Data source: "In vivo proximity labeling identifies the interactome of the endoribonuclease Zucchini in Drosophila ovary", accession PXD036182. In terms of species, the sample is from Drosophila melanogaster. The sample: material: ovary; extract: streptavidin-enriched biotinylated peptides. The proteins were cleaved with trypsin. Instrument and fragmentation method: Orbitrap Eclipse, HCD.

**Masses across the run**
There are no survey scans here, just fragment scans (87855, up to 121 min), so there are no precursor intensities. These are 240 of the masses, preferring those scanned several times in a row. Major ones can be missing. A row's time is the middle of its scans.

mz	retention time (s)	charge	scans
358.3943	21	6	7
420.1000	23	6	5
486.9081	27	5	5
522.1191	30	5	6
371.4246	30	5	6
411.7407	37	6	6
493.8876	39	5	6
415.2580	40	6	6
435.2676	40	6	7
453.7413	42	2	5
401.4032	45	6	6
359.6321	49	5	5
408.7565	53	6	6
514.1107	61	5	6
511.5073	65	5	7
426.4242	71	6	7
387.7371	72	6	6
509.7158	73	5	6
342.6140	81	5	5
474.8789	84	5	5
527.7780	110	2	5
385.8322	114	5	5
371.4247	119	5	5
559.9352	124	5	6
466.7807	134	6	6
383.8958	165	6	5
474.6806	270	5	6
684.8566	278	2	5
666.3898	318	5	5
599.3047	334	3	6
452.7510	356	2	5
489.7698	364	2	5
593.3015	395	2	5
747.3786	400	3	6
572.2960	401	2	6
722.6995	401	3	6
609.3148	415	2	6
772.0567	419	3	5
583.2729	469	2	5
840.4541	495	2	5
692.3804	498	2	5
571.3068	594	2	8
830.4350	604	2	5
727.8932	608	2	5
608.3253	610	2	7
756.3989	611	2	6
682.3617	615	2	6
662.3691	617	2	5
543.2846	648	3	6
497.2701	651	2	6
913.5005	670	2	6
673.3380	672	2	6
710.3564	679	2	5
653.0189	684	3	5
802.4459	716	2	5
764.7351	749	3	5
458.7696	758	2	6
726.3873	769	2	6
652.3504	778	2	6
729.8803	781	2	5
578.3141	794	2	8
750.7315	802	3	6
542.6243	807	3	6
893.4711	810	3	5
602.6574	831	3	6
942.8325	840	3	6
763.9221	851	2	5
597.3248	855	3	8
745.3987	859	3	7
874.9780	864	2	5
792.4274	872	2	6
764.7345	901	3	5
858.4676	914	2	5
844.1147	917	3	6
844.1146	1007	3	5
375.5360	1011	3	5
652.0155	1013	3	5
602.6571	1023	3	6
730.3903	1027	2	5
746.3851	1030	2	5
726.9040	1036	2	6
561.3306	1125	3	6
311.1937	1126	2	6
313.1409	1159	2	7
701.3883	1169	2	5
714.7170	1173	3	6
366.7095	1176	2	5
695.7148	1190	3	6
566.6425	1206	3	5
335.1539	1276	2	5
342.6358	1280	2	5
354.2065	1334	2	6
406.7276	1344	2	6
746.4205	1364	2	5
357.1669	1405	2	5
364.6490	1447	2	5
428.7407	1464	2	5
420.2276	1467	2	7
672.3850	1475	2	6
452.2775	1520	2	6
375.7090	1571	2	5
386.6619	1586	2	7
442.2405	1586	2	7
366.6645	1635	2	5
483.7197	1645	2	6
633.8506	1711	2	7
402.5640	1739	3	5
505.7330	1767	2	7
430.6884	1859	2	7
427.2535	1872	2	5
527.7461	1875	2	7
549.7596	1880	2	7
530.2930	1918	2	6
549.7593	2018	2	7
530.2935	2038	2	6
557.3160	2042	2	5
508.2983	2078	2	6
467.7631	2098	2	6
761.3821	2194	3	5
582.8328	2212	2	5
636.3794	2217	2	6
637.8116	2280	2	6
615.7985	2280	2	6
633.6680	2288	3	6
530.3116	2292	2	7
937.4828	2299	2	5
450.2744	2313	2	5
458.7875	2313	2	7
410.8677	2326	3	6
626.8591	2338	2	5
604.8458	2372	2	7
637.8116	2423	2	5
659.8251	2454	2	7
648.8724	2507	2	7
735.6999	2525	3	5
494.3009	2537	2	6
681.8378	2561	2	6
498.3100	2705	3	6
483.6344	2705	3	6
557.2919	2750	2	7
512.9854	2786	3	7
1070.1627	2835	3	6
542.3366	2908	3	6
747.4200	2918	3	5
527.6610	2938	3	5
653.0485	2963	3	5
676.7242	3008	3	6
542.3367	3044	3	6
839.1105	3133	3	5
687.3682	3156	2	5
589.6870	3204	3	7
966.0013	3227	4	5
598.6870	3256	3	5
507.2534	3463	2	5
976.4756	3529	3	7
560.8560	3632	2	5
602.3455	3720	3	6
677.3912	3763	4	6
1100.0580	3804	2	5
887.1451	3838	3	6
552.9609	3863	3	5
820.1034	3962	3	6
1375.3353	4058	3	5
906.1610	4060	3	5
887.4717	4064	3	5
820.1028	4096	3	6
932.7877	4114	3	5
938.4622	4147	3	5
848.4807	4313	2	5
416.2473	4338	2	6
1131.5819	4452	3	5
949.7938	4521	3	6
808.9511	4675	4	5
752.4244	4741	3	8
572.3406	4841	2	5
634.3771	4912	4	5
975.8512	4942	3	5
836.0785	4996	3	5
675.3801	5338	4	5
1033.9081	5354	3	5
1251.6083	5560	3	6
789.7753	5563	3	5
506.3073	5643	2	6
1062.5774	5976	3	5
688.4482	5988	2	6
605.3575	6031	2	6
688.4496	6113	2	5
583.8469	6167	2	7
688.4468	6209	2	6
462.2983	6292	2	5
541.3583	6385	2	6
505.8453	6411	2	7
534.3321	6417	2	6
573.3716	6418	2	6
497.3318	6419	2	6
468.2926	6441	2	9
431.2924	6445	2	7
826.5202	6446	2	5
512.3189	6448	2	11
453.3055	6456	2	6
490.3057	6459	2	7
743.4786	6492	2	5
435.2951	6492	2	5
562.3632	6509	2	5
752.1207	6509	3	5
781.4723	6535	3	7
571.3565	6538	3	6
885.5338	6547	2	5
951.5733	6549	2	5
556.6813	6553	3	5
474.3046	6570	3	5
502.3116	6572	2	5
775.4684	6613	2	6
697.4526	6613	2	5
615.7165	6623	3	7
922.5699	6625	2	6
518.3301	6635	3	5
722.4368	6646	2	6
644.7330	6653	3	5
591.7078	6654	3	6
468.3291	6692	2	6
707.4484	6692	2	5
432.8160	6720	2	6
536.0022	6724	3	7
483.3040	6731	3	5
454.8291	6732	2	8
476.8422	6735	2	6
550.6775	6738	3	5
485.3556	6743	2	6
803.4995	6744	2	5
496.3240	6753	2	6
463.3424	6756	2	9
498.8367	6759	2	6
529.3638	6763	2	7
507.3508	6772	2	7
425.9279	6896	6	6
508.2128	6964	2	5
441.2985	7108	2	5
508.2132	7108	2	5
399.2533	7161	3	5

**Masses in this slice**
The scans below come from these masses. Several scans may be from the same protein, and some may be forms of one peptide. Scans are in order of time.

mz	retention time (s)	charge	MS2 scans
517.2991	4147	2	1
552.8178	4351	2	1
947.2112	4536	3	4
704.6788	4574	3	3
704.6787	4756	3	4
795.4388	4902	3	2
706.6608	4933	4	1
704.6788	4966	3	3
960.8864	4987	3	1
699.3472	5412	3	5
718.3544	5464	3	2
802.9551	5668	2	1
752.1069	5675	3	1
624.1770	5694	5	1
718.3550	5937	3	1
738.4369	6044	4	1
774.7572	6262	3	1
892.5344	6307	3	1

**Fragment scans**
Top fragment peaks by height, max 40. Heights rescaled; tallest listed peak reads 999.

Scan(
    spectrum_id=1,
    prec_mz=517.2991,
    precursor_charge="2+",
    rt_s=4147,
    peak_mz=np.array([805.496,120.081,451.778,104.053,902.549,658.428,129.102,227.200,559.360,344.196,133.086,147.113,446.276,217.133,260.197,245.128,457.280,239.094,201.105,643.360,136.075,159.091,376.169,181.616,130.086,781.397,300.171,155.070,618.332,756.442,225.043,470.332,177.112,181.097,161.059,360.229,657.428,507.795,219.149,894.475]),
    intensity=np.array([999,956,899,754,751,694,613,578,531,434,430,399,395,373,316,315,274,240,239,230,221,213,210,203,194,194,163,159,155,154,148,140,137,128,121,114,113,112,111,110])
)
Annotated peaks:
mz,ion
104.053,Imm-M
120.081,Imm-F
129.102,y1-H2O
130.086,y1-NH3
147.113,y1
159.091,Imm-W
201.105,a2
217.133,internal PF-CO
245.128,internal PF
260.197,y2
300.171,internal LW
344.196,internal PFV
360.229,internal FVL
376.169,b3
446.276,y3
451.778,y7(2+)
457.280,internal PFVL
559.360,y4
643.360,internal PFVLW
658.428,y5
756.442,internal PFVLWL
805.496,y6
902.549,y7
Proposed sequence: MPFVLWLK - 0.99

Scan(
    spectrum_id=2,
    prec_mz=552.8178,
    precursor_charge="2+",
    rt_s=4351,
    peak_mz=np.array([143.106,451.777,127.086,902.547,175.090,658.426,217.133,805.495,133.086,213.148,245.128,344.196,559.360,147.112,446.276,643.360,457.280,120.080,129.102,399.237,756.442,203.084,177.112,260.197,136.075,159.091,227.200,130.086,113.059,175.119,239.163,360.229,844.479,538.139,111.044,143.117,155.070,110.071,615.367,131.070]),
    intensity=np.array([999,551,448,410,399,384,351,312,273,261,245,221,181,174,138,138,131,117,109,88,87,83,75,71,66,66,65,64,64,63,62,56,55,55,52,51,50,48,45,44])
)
Against scan 1, the neutral mass is about 71.04 Da heavier. The peaks in common include that scan's y1, y2, y3, y4, y5, y6, y7 and y7(2+).
Annotated peaks:
mz,ion
120.080,Imm-F
129.102,y1-H2O
130.086,y1-NH3
147.112,y1
159.091,Imm-W
175.090,a2
203.084,b2
217.133,internal PF-CO
245.128,internal PF
260.197,y2
344.196,internal PFV
360.229,internal FVL
399.237,internal VLW
446.276,y3
451.777,y7(2+)
457.280,internal PFVL
559.360,y4
643.360,internal PFVLW
658.426,y5
756.442,internal PFVLWL
805.495,y6
902.547,y7
Proposed sequence: AMPFVLWLK - 0.99

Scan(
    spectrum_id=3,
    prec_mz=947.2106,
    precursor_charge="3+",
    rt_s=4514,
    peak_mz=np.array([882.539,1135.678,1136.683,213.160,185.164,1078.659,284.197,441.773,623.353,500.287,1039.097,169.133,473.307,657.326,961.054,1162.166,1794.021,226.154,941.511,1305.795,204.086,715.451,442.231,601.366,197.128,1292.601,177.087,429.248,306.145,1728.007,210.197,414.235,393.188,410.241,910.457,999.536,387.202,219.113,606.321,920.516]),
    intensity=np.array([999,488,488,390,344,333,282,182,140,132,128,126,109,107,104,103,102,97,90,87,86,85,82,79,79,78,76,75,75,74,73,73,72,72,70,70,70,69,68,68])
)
Annotated peaks:
mz,ion
169.133,internal PV-CO
185.164,a2
197.128,internal PV
213.160,b2
219.113,internal AF
226.154,internal KP
284.197,b3
306.145,internal AFS
410.241,internal PAIQ
441.773,y8(2+)
473.307,y4
500.287,b5-H2O
601.366,y5
623.353,internal PAIQNV
657.326,internal PEIM[+15.9949]GI
882.539,y8
920.516,b9
1078.659,y10
1135.678,y11
1136.683,y11 iso1
1305.795,y13
1728.007,y17-CH4SO
Proposed sequence: LVAFSFVGVKPEIM[+15.9949]GIGPVPAIQNVLK - 0.90

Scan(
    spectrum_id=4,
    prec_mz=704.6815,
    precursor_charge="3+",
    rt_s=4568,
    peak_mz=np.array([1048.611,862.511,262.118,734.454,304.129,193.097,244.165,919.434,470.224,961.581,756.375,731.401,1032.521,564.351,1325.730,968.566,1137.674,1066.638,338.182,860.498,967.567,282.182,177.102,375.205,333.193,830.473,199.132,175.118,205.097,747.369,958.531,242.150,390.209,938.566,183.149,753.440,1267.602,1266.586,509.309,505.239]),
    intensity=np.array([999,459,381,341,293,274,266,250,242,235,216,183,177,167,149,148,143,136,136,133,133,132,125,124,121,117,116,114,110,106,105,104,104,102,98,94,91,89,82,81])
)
Annotated peaks:
mz,ion
244.165,y2
375.205,y3
747.369,b7
756.375,y6
919.434,y7
1032.521,y8
1266.586,y10
Proposed sequence: ITM[+15.9949]LSQGVSM[+15.9949]LYSFFMPK - 0.90
Probably co-isolated: QYPPISLLQLQVLIDTNR, charge 3, m/z 704.40; its peaks: y1 175.118, y3 390.209, y4 505.239, y6 731.401, y7 830.473, y8 958.531

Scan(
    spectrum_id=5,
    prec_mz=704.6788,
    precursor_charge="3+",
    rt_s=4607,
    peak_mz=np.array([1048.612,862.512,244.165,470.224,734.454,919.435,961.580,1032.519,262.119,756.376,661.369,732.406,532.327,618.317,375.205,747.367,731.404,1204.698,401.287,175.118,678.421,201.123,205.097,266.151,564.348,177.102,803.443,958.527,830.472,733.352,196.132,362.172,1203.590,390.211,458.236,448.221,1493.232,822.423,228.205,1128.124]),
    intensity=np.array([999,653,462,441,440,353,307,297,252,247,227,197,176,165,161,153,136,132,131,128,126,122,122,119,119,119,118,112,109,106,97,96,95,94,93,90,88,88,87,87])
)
Same precursor as scan 4. The peaks in common include scan 4's b7, y2, y3, y6, y7 and y8.
Annotated peaks:
mz,ion
244.165,y2
362.172,b3
375.205,y3
747.367,b7
756.376,y6
919.435,y7
1032.519,y8
Proposed sequence: ITM[+15.9949]LSQGVSM[+15.9949]LYSFFMPK - 0.90
Probably co-isolated: QYPPISLLQLQVLIDTNR, charge 3, m/z 704.40; its peaks: y1 175.118, y3 390.211, y5 618.317, y6 731.404, y7 830.472, y8 958.527

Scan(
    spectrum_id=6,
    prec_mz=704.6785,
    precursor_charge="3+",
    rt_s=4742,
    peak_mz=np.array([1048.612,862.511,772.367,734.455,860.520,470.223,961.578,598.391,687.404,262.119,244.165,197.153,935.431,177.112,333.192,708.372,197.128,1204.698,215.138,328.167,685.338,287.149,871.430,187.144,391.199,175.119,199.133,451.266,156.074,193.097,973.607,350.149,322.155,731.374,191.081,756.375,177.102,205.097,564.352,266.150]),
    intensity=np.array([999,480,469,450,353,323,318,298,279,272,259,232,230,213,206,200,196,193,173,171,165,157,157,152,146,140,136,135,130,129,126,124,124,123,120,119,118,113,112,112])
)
Annotated peaks:
mz,ion
187.144,a2
197.128,b2-H2O
215.138,b2
244.165,y2
328.167,b3-H2O
391.199,y3
685.338,y5
708.372,y6-CH4SO
731.374,b7
772.367,y6
871.430,y7-CH4SO
935.431,y7
Proposed sequence: ITMLSQGVSM[+15.9949]LYSFFM[+15.9949]PK - 0.90
Probably co-isolated: GFGVSVQGIIIYR, charge 2, m/z 704.90; its peaks: y1 175.119, b2 205.097, b3 262.119, y3 451.266, y4 564.352, y6 734.455, y7 862.511, y8 961.578, y9 1048.612, y11 1204.698

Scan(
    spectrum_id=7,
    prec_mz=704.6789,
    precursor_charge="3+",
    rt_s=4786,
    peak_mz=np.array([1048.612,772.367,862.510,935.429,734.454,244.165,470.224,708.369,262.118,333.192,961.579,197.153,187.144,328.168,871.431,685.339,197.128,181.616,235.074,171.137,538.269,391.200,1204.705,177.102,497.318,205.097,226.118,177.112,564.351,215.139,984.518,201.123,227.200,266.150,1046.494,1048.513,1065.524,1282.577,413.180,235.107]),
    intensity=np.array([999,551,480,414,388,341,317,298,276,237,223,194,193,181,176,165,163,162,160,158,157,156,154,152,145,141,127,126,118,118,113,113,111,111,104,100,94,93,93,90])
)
The same precursor as scan 6. The peaks in common include scan 6's b2, y2, y3, y5, y6 and y7.
Annotated peaks:
mz,ion
187.144,a2
197.128,b2-H2O
215.139,b2
244.165,y2
328.168,b3-H2O
391.200,y3
538.269,y4
685.339,y5
708.369,y6-CH4SO
772.367,y6
871.431,y7-CH4SO
935.429,y7
984.518,y8-CH4SO
1046.494,b10-H2O
1048.513,y8
1282.577,y10
Proposed sequence: ITMLSQGVSM[+15.9949]LYSFFM[+15.9949]PK - 0.99
Probably co-isolated: GFGVSVQGIIIYR, charge 2, m/z 704.90; its peaks: b2 205.097, b3 262.118, y4 564.351, y6 734.454, y7 862.510, y8 961.579, y9 1048.612, y11 1204.705

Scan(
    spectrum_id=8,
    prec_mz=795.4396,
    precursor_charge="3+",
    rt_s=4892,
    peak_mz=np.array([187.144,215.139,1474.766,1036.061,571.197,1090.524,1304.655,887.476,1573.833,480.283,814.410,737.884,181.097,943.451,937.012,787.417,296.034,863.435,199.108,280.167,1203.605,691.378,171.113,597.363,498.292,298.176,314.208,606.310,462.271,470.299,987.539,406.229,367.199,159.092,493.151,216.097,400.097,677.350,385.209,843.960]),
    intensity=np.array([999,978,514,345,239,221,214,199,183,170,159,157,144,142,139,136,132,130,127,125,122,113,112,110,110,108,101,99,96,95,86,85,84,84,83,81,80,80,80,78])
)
Annotated peaks:
mz,ion
171.113,internal GL
181.097,internal PT-H2O
187.144,a2
199.108,internal PT
215.139,b2
280.167,internal VPT-H2O
298.176,internal VPT
314.208,b3
385.209,internal PTVS
406.229,y4
498.292,internal PTVSL
597.363,internal PTVSLV
606.310,y6
677.350,y7
737.884,y14(2+)
787.417,y15(2+)
814.410,y8
843.960,y16(2+)
887.476,y17(2+)
937.012,y18(2+)
943.451,y9
987.539,y19(2+)
1036.061,y20(2+)
1090.524,y10
1203.605,y11
1304.655,y12
1474.766,y14
1573.833,y15
Proposed sequence: TIVPTVSLVGLTLFEHAAETASK - 0.99

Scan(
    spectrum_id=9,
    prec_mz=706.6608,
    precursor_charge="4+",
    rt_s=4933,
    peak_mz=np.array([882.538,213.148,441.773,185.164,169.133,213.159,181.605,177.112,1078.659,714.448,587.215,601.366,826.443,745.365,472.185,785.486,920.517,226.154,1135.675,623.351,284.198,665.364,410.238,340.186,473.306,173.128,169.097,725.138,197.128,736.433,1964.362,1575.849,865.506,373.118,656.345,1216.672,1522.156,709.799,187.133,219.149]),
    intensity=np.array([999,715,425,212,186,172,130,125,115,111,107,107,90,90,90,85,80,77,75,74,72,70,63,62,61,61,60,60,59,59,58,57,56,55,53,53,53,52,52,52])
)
Compared with scan 3, this peptide measures about 16.00 Da lighter. The peaks in common include that scan's b3, b9, y4, y5, y8, y8(2+), y10 and y11.
Annotated peaks:
mz,ion
169.097,internal PA
169.133,internal PV-CO
185.164,a2
197.128,internal PV
213.159,b2
226.154,internal KP
284.198,b3
340.186,internal PEI
410.238,internal PAIQ
441.773,y8(2+)
473.306,y4
601.366,y5
623.351,internal PAIQNV
665.364,b6
714.448,y6
785.486,y7
865.506,y8-NH3
882.538,y8
920.517,b9
1078.659,y10
1135.675,y11
1575.849,b15
Proposed sequence: LVAFSFVGVKPEIMGIGPVPAIQNVLK - 0.90

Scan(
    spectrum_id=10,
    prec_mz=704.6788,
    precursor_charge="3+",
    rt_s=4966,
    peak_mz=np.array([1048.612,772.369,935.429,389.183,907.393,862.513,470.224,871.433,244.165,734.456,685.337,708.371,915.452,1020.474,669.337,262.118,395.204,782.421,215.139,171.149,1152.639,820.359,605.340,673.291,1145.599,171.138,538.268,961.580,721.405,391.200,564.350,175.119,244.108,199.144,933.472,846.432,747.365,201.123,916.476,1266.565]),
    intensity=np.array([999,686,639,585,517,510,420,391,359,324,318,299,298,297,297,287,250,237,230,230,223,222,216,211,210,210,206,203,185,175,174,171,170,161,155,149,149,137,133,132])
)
The same precursor as scan 7, but 3 min later. A modification may sit on another residue here, which would move the fragments between the two sites. The peaks in common include that scan's b2, y2, y3, y4, y5, y6 and y7.
Annotated peaks:
mz,ion
215.139,b2
244.165,y2
391.200,y3
538.268,y4
685.337,y5
708.371,y6-CH4SO
747.365,b7
772.369,y6
846.432,b8
871.433,y7-CH4SO
915.452,b9-H2O
933.472,b9
935.429,y7
Proposed sequence: ITM[+15.9949]LSQGVSMLYSFFM[+15.9949]PK - 0.98
Probably co-isolated: WGIPVPALSTALSFYDGYR, charge 3, m/z 705.03; its peaks: y1 175.119, b2 244.108, y3 395.204, y5 673.291, b7 721.405, y6 820.359, y7 907.393, y8 1020.474

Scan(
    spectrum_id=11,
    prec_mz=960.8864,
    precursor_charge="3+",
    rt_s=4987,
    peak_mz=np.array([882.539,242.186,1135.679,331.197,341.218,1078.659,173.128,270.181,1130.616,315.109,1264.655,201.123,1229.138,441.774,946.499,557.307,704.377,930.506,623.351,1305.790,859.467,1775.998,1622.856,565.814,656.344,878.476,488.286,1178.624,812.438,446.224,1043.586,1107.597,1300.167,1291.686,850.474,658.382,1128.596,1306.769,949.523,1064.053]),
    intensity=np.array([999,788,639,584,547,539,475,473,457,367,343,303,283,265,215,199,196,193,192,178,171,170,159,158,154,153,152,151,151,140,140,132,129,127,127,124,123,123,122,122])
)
Annotated peaks:
mz,ion
242.186,a2
270.181,b2
341.218,b3
441.774,y8(2+)
488.286,b4
557.307,b5-H2O
623.351,internal PAIQNV
704.377,b6-H2O
878.476,b8
882.539,y8
1078.659,y10
1135.679,y11
1305.790,y13
1775.998,y17
Proposed sequence: [+57.0215]-LVAFSFVGVKPEIMGIGPVPAIQNVLK - 0.40

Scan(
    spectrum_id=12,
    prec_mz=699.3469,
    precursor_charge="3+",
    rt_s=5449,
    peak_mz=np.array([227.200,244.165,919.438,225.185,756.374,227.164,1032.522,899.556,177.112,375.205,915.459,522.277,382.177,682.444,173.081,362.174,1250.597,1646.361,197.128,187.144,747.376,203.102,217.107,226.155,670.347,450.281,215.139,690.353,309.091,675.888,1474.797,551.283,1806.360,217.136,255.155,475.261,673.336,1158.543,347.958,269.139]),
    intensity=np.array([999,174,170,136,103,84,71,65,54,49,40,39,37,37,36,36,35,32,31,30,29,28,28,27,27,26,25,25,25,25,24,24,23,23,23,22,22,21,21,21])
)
Against scan 6, this peptide measures about 15.99 Da lighter. The peaks in common include scan 6's b2 and y2. Moved by the same mass: that scan's y3 to 375.205, y6 to 756.374, y7 to 919.438.
Annotated peaks:
mz,ion
187.144,a2
197.128,b2-H2O
215.139,b2
226.155,y2-H2O
244.165,y2
362.174,b3
375.205,y3
382.177,internal SFF
475.261,b4
522.277,y4
690.353,b6
747.376,b7
756.374,y6
915.459,b9-H2O
919.438,y7
1032.522,y8
1250.597,y10
Proposed sequence: ITM[+15.9949]LSQGVSMLYSFFMPK - 0.99

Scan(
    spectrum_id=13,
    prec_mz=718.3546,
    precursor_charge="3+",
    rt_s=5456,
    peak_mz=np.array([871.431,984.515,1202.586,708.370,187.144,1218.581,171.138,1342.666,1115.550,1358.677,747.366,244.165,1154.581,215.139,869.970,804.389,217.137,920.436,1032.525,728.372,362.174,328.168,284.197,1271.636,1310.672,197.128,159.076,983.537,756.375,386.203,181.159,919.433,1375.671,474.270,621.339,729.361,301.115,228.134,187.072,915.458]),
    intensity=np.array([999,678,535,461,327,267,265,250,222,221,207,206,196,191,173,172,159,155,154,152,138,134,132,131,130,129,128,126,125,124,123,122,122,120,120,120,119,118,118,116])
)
Annotated peaks: no assignments
Proposed sequence: not identified

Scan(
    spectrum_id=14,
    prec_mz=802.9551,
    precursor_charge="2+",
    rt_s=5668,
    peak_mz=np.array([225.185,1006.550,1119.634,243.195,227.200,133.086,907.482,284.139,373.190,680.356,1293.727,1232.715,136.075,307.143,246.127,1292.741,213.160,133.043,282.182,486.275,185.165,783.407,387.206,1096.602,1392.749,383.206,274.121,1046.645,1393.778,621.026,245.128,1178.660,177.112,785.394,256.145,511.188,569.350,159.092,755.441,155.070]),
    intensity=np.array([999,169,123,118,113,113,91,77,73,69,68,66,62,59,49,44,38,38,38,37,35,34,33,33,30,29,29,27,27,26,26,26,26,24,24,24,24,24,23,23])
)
Annotated peaks:
mz,ion
133.043,Imm-C(cam)
185.165,a2
213.160,b2
373.190,b3
387.206,internal LC[+57.0215]I
486.275,b4
680.356,y6
907.482,y8
1006.550,y9
1119.634,y10
1232.715,y11
1392.749,y12
Proposed sequence: VLC[+57.0215]ILVNIFGGIMR - 0.90

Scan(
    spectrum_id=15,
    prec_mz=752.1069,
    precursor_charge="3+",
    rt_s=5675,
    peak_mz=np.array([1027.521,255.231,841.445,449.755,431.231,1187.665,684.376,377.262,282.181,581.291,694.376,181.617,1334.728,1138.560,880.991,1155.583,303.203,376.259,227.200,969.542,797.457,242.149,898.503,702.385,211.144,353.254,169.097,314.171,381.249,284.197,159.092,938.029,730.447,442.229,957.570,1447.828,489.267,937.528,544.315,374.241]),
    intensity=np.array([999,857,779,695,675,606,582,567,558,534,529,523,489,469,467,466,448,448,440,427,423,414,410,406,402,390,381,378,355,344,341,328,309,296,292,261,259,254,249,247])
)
Annotated peaks:
mz,ion
169.097,b2
282.181,b3
284.197,internal VLA
314.171,internal LAE
353.254,a4
374.241,y3
381.249,b4
489.267,y4
730.447,y6
880.991,y15(2+)
937.528,y16(2+)
938.029,y16(2+) iso1
957.570,y8
1187.665,y10
1334.728,y11
1447.828,y12
Proposed sequence: APLVLAELLFTENIIKDVQK - 0.99

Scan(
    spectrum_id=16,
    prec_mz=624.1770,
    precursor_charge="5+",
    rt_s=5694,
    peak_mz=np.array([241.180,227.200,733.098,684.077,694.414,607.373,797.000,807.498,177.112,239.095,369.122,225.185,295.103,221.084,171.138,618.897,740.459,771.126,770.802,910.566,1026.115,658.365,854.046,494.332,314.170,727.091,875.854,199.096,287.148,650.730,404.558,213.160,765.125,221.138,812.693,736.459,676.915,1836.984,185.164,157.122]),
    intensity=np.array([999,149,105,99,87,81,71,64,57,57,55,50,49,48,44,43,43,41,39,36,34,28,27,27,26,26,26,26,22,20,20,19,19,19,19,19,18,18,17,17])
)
Annotated peaks:
mz,ion
314.170,internal LAE
494.332,b5
607.373,y15(3+)
618.897,y10(2+)
684.077,y17(3+)
694.414,b7
733.098,y18(3+)
740.459,y12(2+)
770.802,y19(3+)
797.000,y13(2+)
807.498,b8
910.566,y15(2+)
Proposed sequence: APLVLAELLFTENIIKDVQKNRPLLLR - 0.90

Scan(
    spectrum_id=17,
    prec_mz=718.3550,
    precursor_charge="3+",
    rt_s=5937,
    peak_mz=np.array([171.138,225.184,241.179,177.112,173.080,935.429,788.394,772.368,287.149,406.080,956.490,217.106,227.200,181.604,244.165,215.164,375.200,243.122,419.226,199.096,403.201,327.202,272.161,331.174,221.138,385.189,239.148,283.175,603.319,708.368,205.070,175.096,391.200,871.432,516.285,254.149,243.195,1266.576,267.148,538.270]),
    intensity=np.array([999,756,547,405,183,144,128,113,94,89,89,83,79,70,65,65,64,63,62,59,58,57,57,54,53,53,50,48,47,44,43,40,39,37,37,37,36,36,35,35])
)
Compared with scan 4, the neutral mass is about 41.02 Da heavier. Shared peaks include scan 4's y2 and y10. Moved by the same mass: scan 4's b7 to 788.394.
Annotated peaks:
mz,ion
244.165,y2
254.149,b2-H2O
272.161,b2
327.202,y3-CH4SO
375.200,a3
385.189,b3-H2O
391.200,y3
403.201,b3
516.285,b4
538.270,y4
603.319,b5
708.368,y6-CH4SO
772.368,y6
788.394,b7
871.432,y7-CH4SO
935.429,y7
956.490,b9-H2O
1266.576,y10
Proposed sequence: [+57.0215]-ITMLSQGVSMLYSFFM[+15.9949]PK - 0.75

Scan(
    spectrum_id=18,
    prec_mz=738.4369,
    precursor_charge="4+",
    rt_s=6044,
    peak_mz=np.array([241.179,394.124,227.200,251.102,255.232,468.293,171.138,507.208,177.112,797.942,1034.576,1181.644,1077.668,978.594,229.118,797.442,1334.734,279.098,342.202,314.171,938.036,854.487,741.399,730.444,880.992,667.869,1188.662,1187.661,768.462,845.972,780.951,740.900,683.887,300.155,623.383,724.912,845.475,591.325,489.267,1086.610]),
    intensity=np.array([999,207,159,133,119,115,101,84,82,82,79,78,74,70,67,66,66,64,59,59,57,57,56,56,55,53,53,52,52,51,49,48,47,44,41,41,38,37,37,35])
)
Relative to scan 15, this peptide measures about 696.42 Da heavier. Shared peaks include scan 15's y4, y6, y10, y11 and y15(2+). Shifted by that mass: that scan's b3 to 978.594 (b9 here), b4 to 1077.668 (b10 here).
Annotated peaks:
mz,ion
229.118,b2
314.171,internal LAE
342.202,b3
489.267,y4
667.869,y11(2+)
730.444,y6
768.462,b7
780.951,y13(2+)
845.475,y14(2+)
845.972,y14(2+) iso1
880.992,y15(2+)
978.594,b9
1077.668,b10
1086.610,y9
1187.661,y10
1188.662,y10 iso1
1334.734,y11
Proposed sequence: LDIINKAPLVLAELLFTENIIKDVQK - 0.99

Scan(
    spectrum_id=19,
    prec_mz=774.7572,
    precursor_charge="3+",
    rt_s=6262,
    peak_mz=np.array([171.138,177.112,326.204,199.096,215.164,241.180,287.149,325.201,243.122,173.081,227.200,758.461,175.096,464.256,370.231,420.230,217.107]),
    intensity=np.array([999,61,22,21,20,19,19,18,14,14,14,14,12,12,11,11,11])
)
Annotated peaks: no assignments
Proposed sequence: GM[+15.9949]AAGGIIGGFLGGVAGVTSLLLM[+15.9949]K - 0.55

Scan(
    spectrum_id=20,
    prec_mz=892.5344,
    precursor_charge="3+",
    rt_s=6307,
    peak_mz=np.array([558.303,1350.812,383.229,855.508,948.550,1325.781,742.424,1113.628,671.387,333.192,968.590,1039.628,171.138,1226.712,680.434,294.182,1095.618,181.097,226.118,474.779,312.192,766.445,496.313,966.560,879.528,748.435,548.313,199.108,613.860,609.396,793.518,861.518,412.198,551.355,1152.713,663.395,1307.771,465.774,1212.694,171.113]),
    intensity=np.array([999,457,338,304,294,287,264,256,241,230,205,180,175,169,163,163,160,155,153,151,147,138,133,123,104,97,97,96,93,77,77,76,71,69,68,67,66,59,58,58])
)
Annotated peaks:
mz,ion
171.113,internal PT-CO
181.097,internal PT-H2O
199.108,internal PT
226.118,internal PQ
294.182,internal PTL-H2O
312.192,internal PTL
333.192,y2
383.229,internal PTLA
412.198,internal PQW
496.313,internal PTLAI
551.355,b5
558.303,y4
609.396,internal PTLAIL
671.387,y5
742.424,y6
748.435,b8-H2O
766.445,b8
855.508,y7
861.518,b9-H2O
879.528,b9
948.550,b10-H2O
966.560,b10
968.590,y8
1039.628,y9
1095.618,b11-H2O
1113.628,b11
1152.713,y10
1226.712,b12
1307.771,b13-H2O
1325.781,b13
1350.812,y12
Proposed sequence: LPIVQGGTISFLVPTLAILALPQWK - 0.95

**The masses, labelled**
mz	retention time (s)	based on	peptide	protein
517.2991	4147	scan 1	MPFVLWLK	eIF5
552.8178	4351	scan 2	AMPFVLWLK	eIF5
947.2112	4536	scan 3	LVAFSFVGVKPEIM[+15.9949]GIGPVPAIQNVLK	Acaa
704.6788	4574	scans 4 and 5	ITM[+15.9949]LSQGVSM[+15.9949]LYSFFMPK	Uba1
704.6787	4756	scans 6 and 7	ITMLSQGVSM[+15.9949]LYSFFM[+15.9949]PK	Uba1
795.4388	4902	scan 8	TIVPTVSLVGLTLFEHAAETASK	LD30822p (Q9VH02)
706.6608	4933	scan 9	LVAFSFVGVKPEIMGIGPVPAIQNVLK	Acaa
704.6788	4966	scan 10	ITM[+15.9949]LSQGVSMLYSFFM[+15.9949]PK	Uba1
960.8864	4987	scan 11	[+57.0215]-LVAFSFVGVKPEIMGIGPVPAIQNVLK (only a guess)	Acaa, if the peptide is right
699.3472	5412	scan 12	ITM[+15.9949]LSQGVSMLYSFFMPK	Uba1
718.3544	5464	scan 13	not assigned	-
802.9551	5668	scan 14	VLC[+57.0215]ILVNIFGGIMR	ScsbetaA
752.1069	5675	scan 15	APLVLAELLFTENIIKDVQK	eIF5
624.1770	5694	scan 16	APLVLAELLFTENIIKDVQKNRPLLLR	eIF5
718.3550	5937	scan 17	[+57.0215]-ITMLSQGVSMLYSFFM[+15.9949]PK (uncertain)	Uba1, if the peptide is right
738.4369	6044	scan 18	LDIINKAPLVLAELLFTENIIKDVQK	eIF5
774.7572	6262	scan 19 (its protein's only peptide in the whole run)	GM[+15.9949]AAGGIIGGFLGGVAGVTSLLLM[+15.9949]K (uncertain)	Timmdc1, if the peptide is right (rests on one peptide)
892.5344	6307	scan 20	LPIVQGGTISFLVPTLAILALPQWK	LD30822p (Q9VH02)

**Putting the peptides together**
- Scans 1, 2, 15, 16 and 18: 5 peptides of Eukaryotic translation initiation factor 5 (eIF5, Q9VXK6). These scans cover residues 293-325 and 398-406 of its 464 residues.
- Scans 8 and 20: 2 peptides of LD30822p (Dmel\CG6293, Q9VH02). These scans cover residues 108-132 and 189-211 of its 573 residues.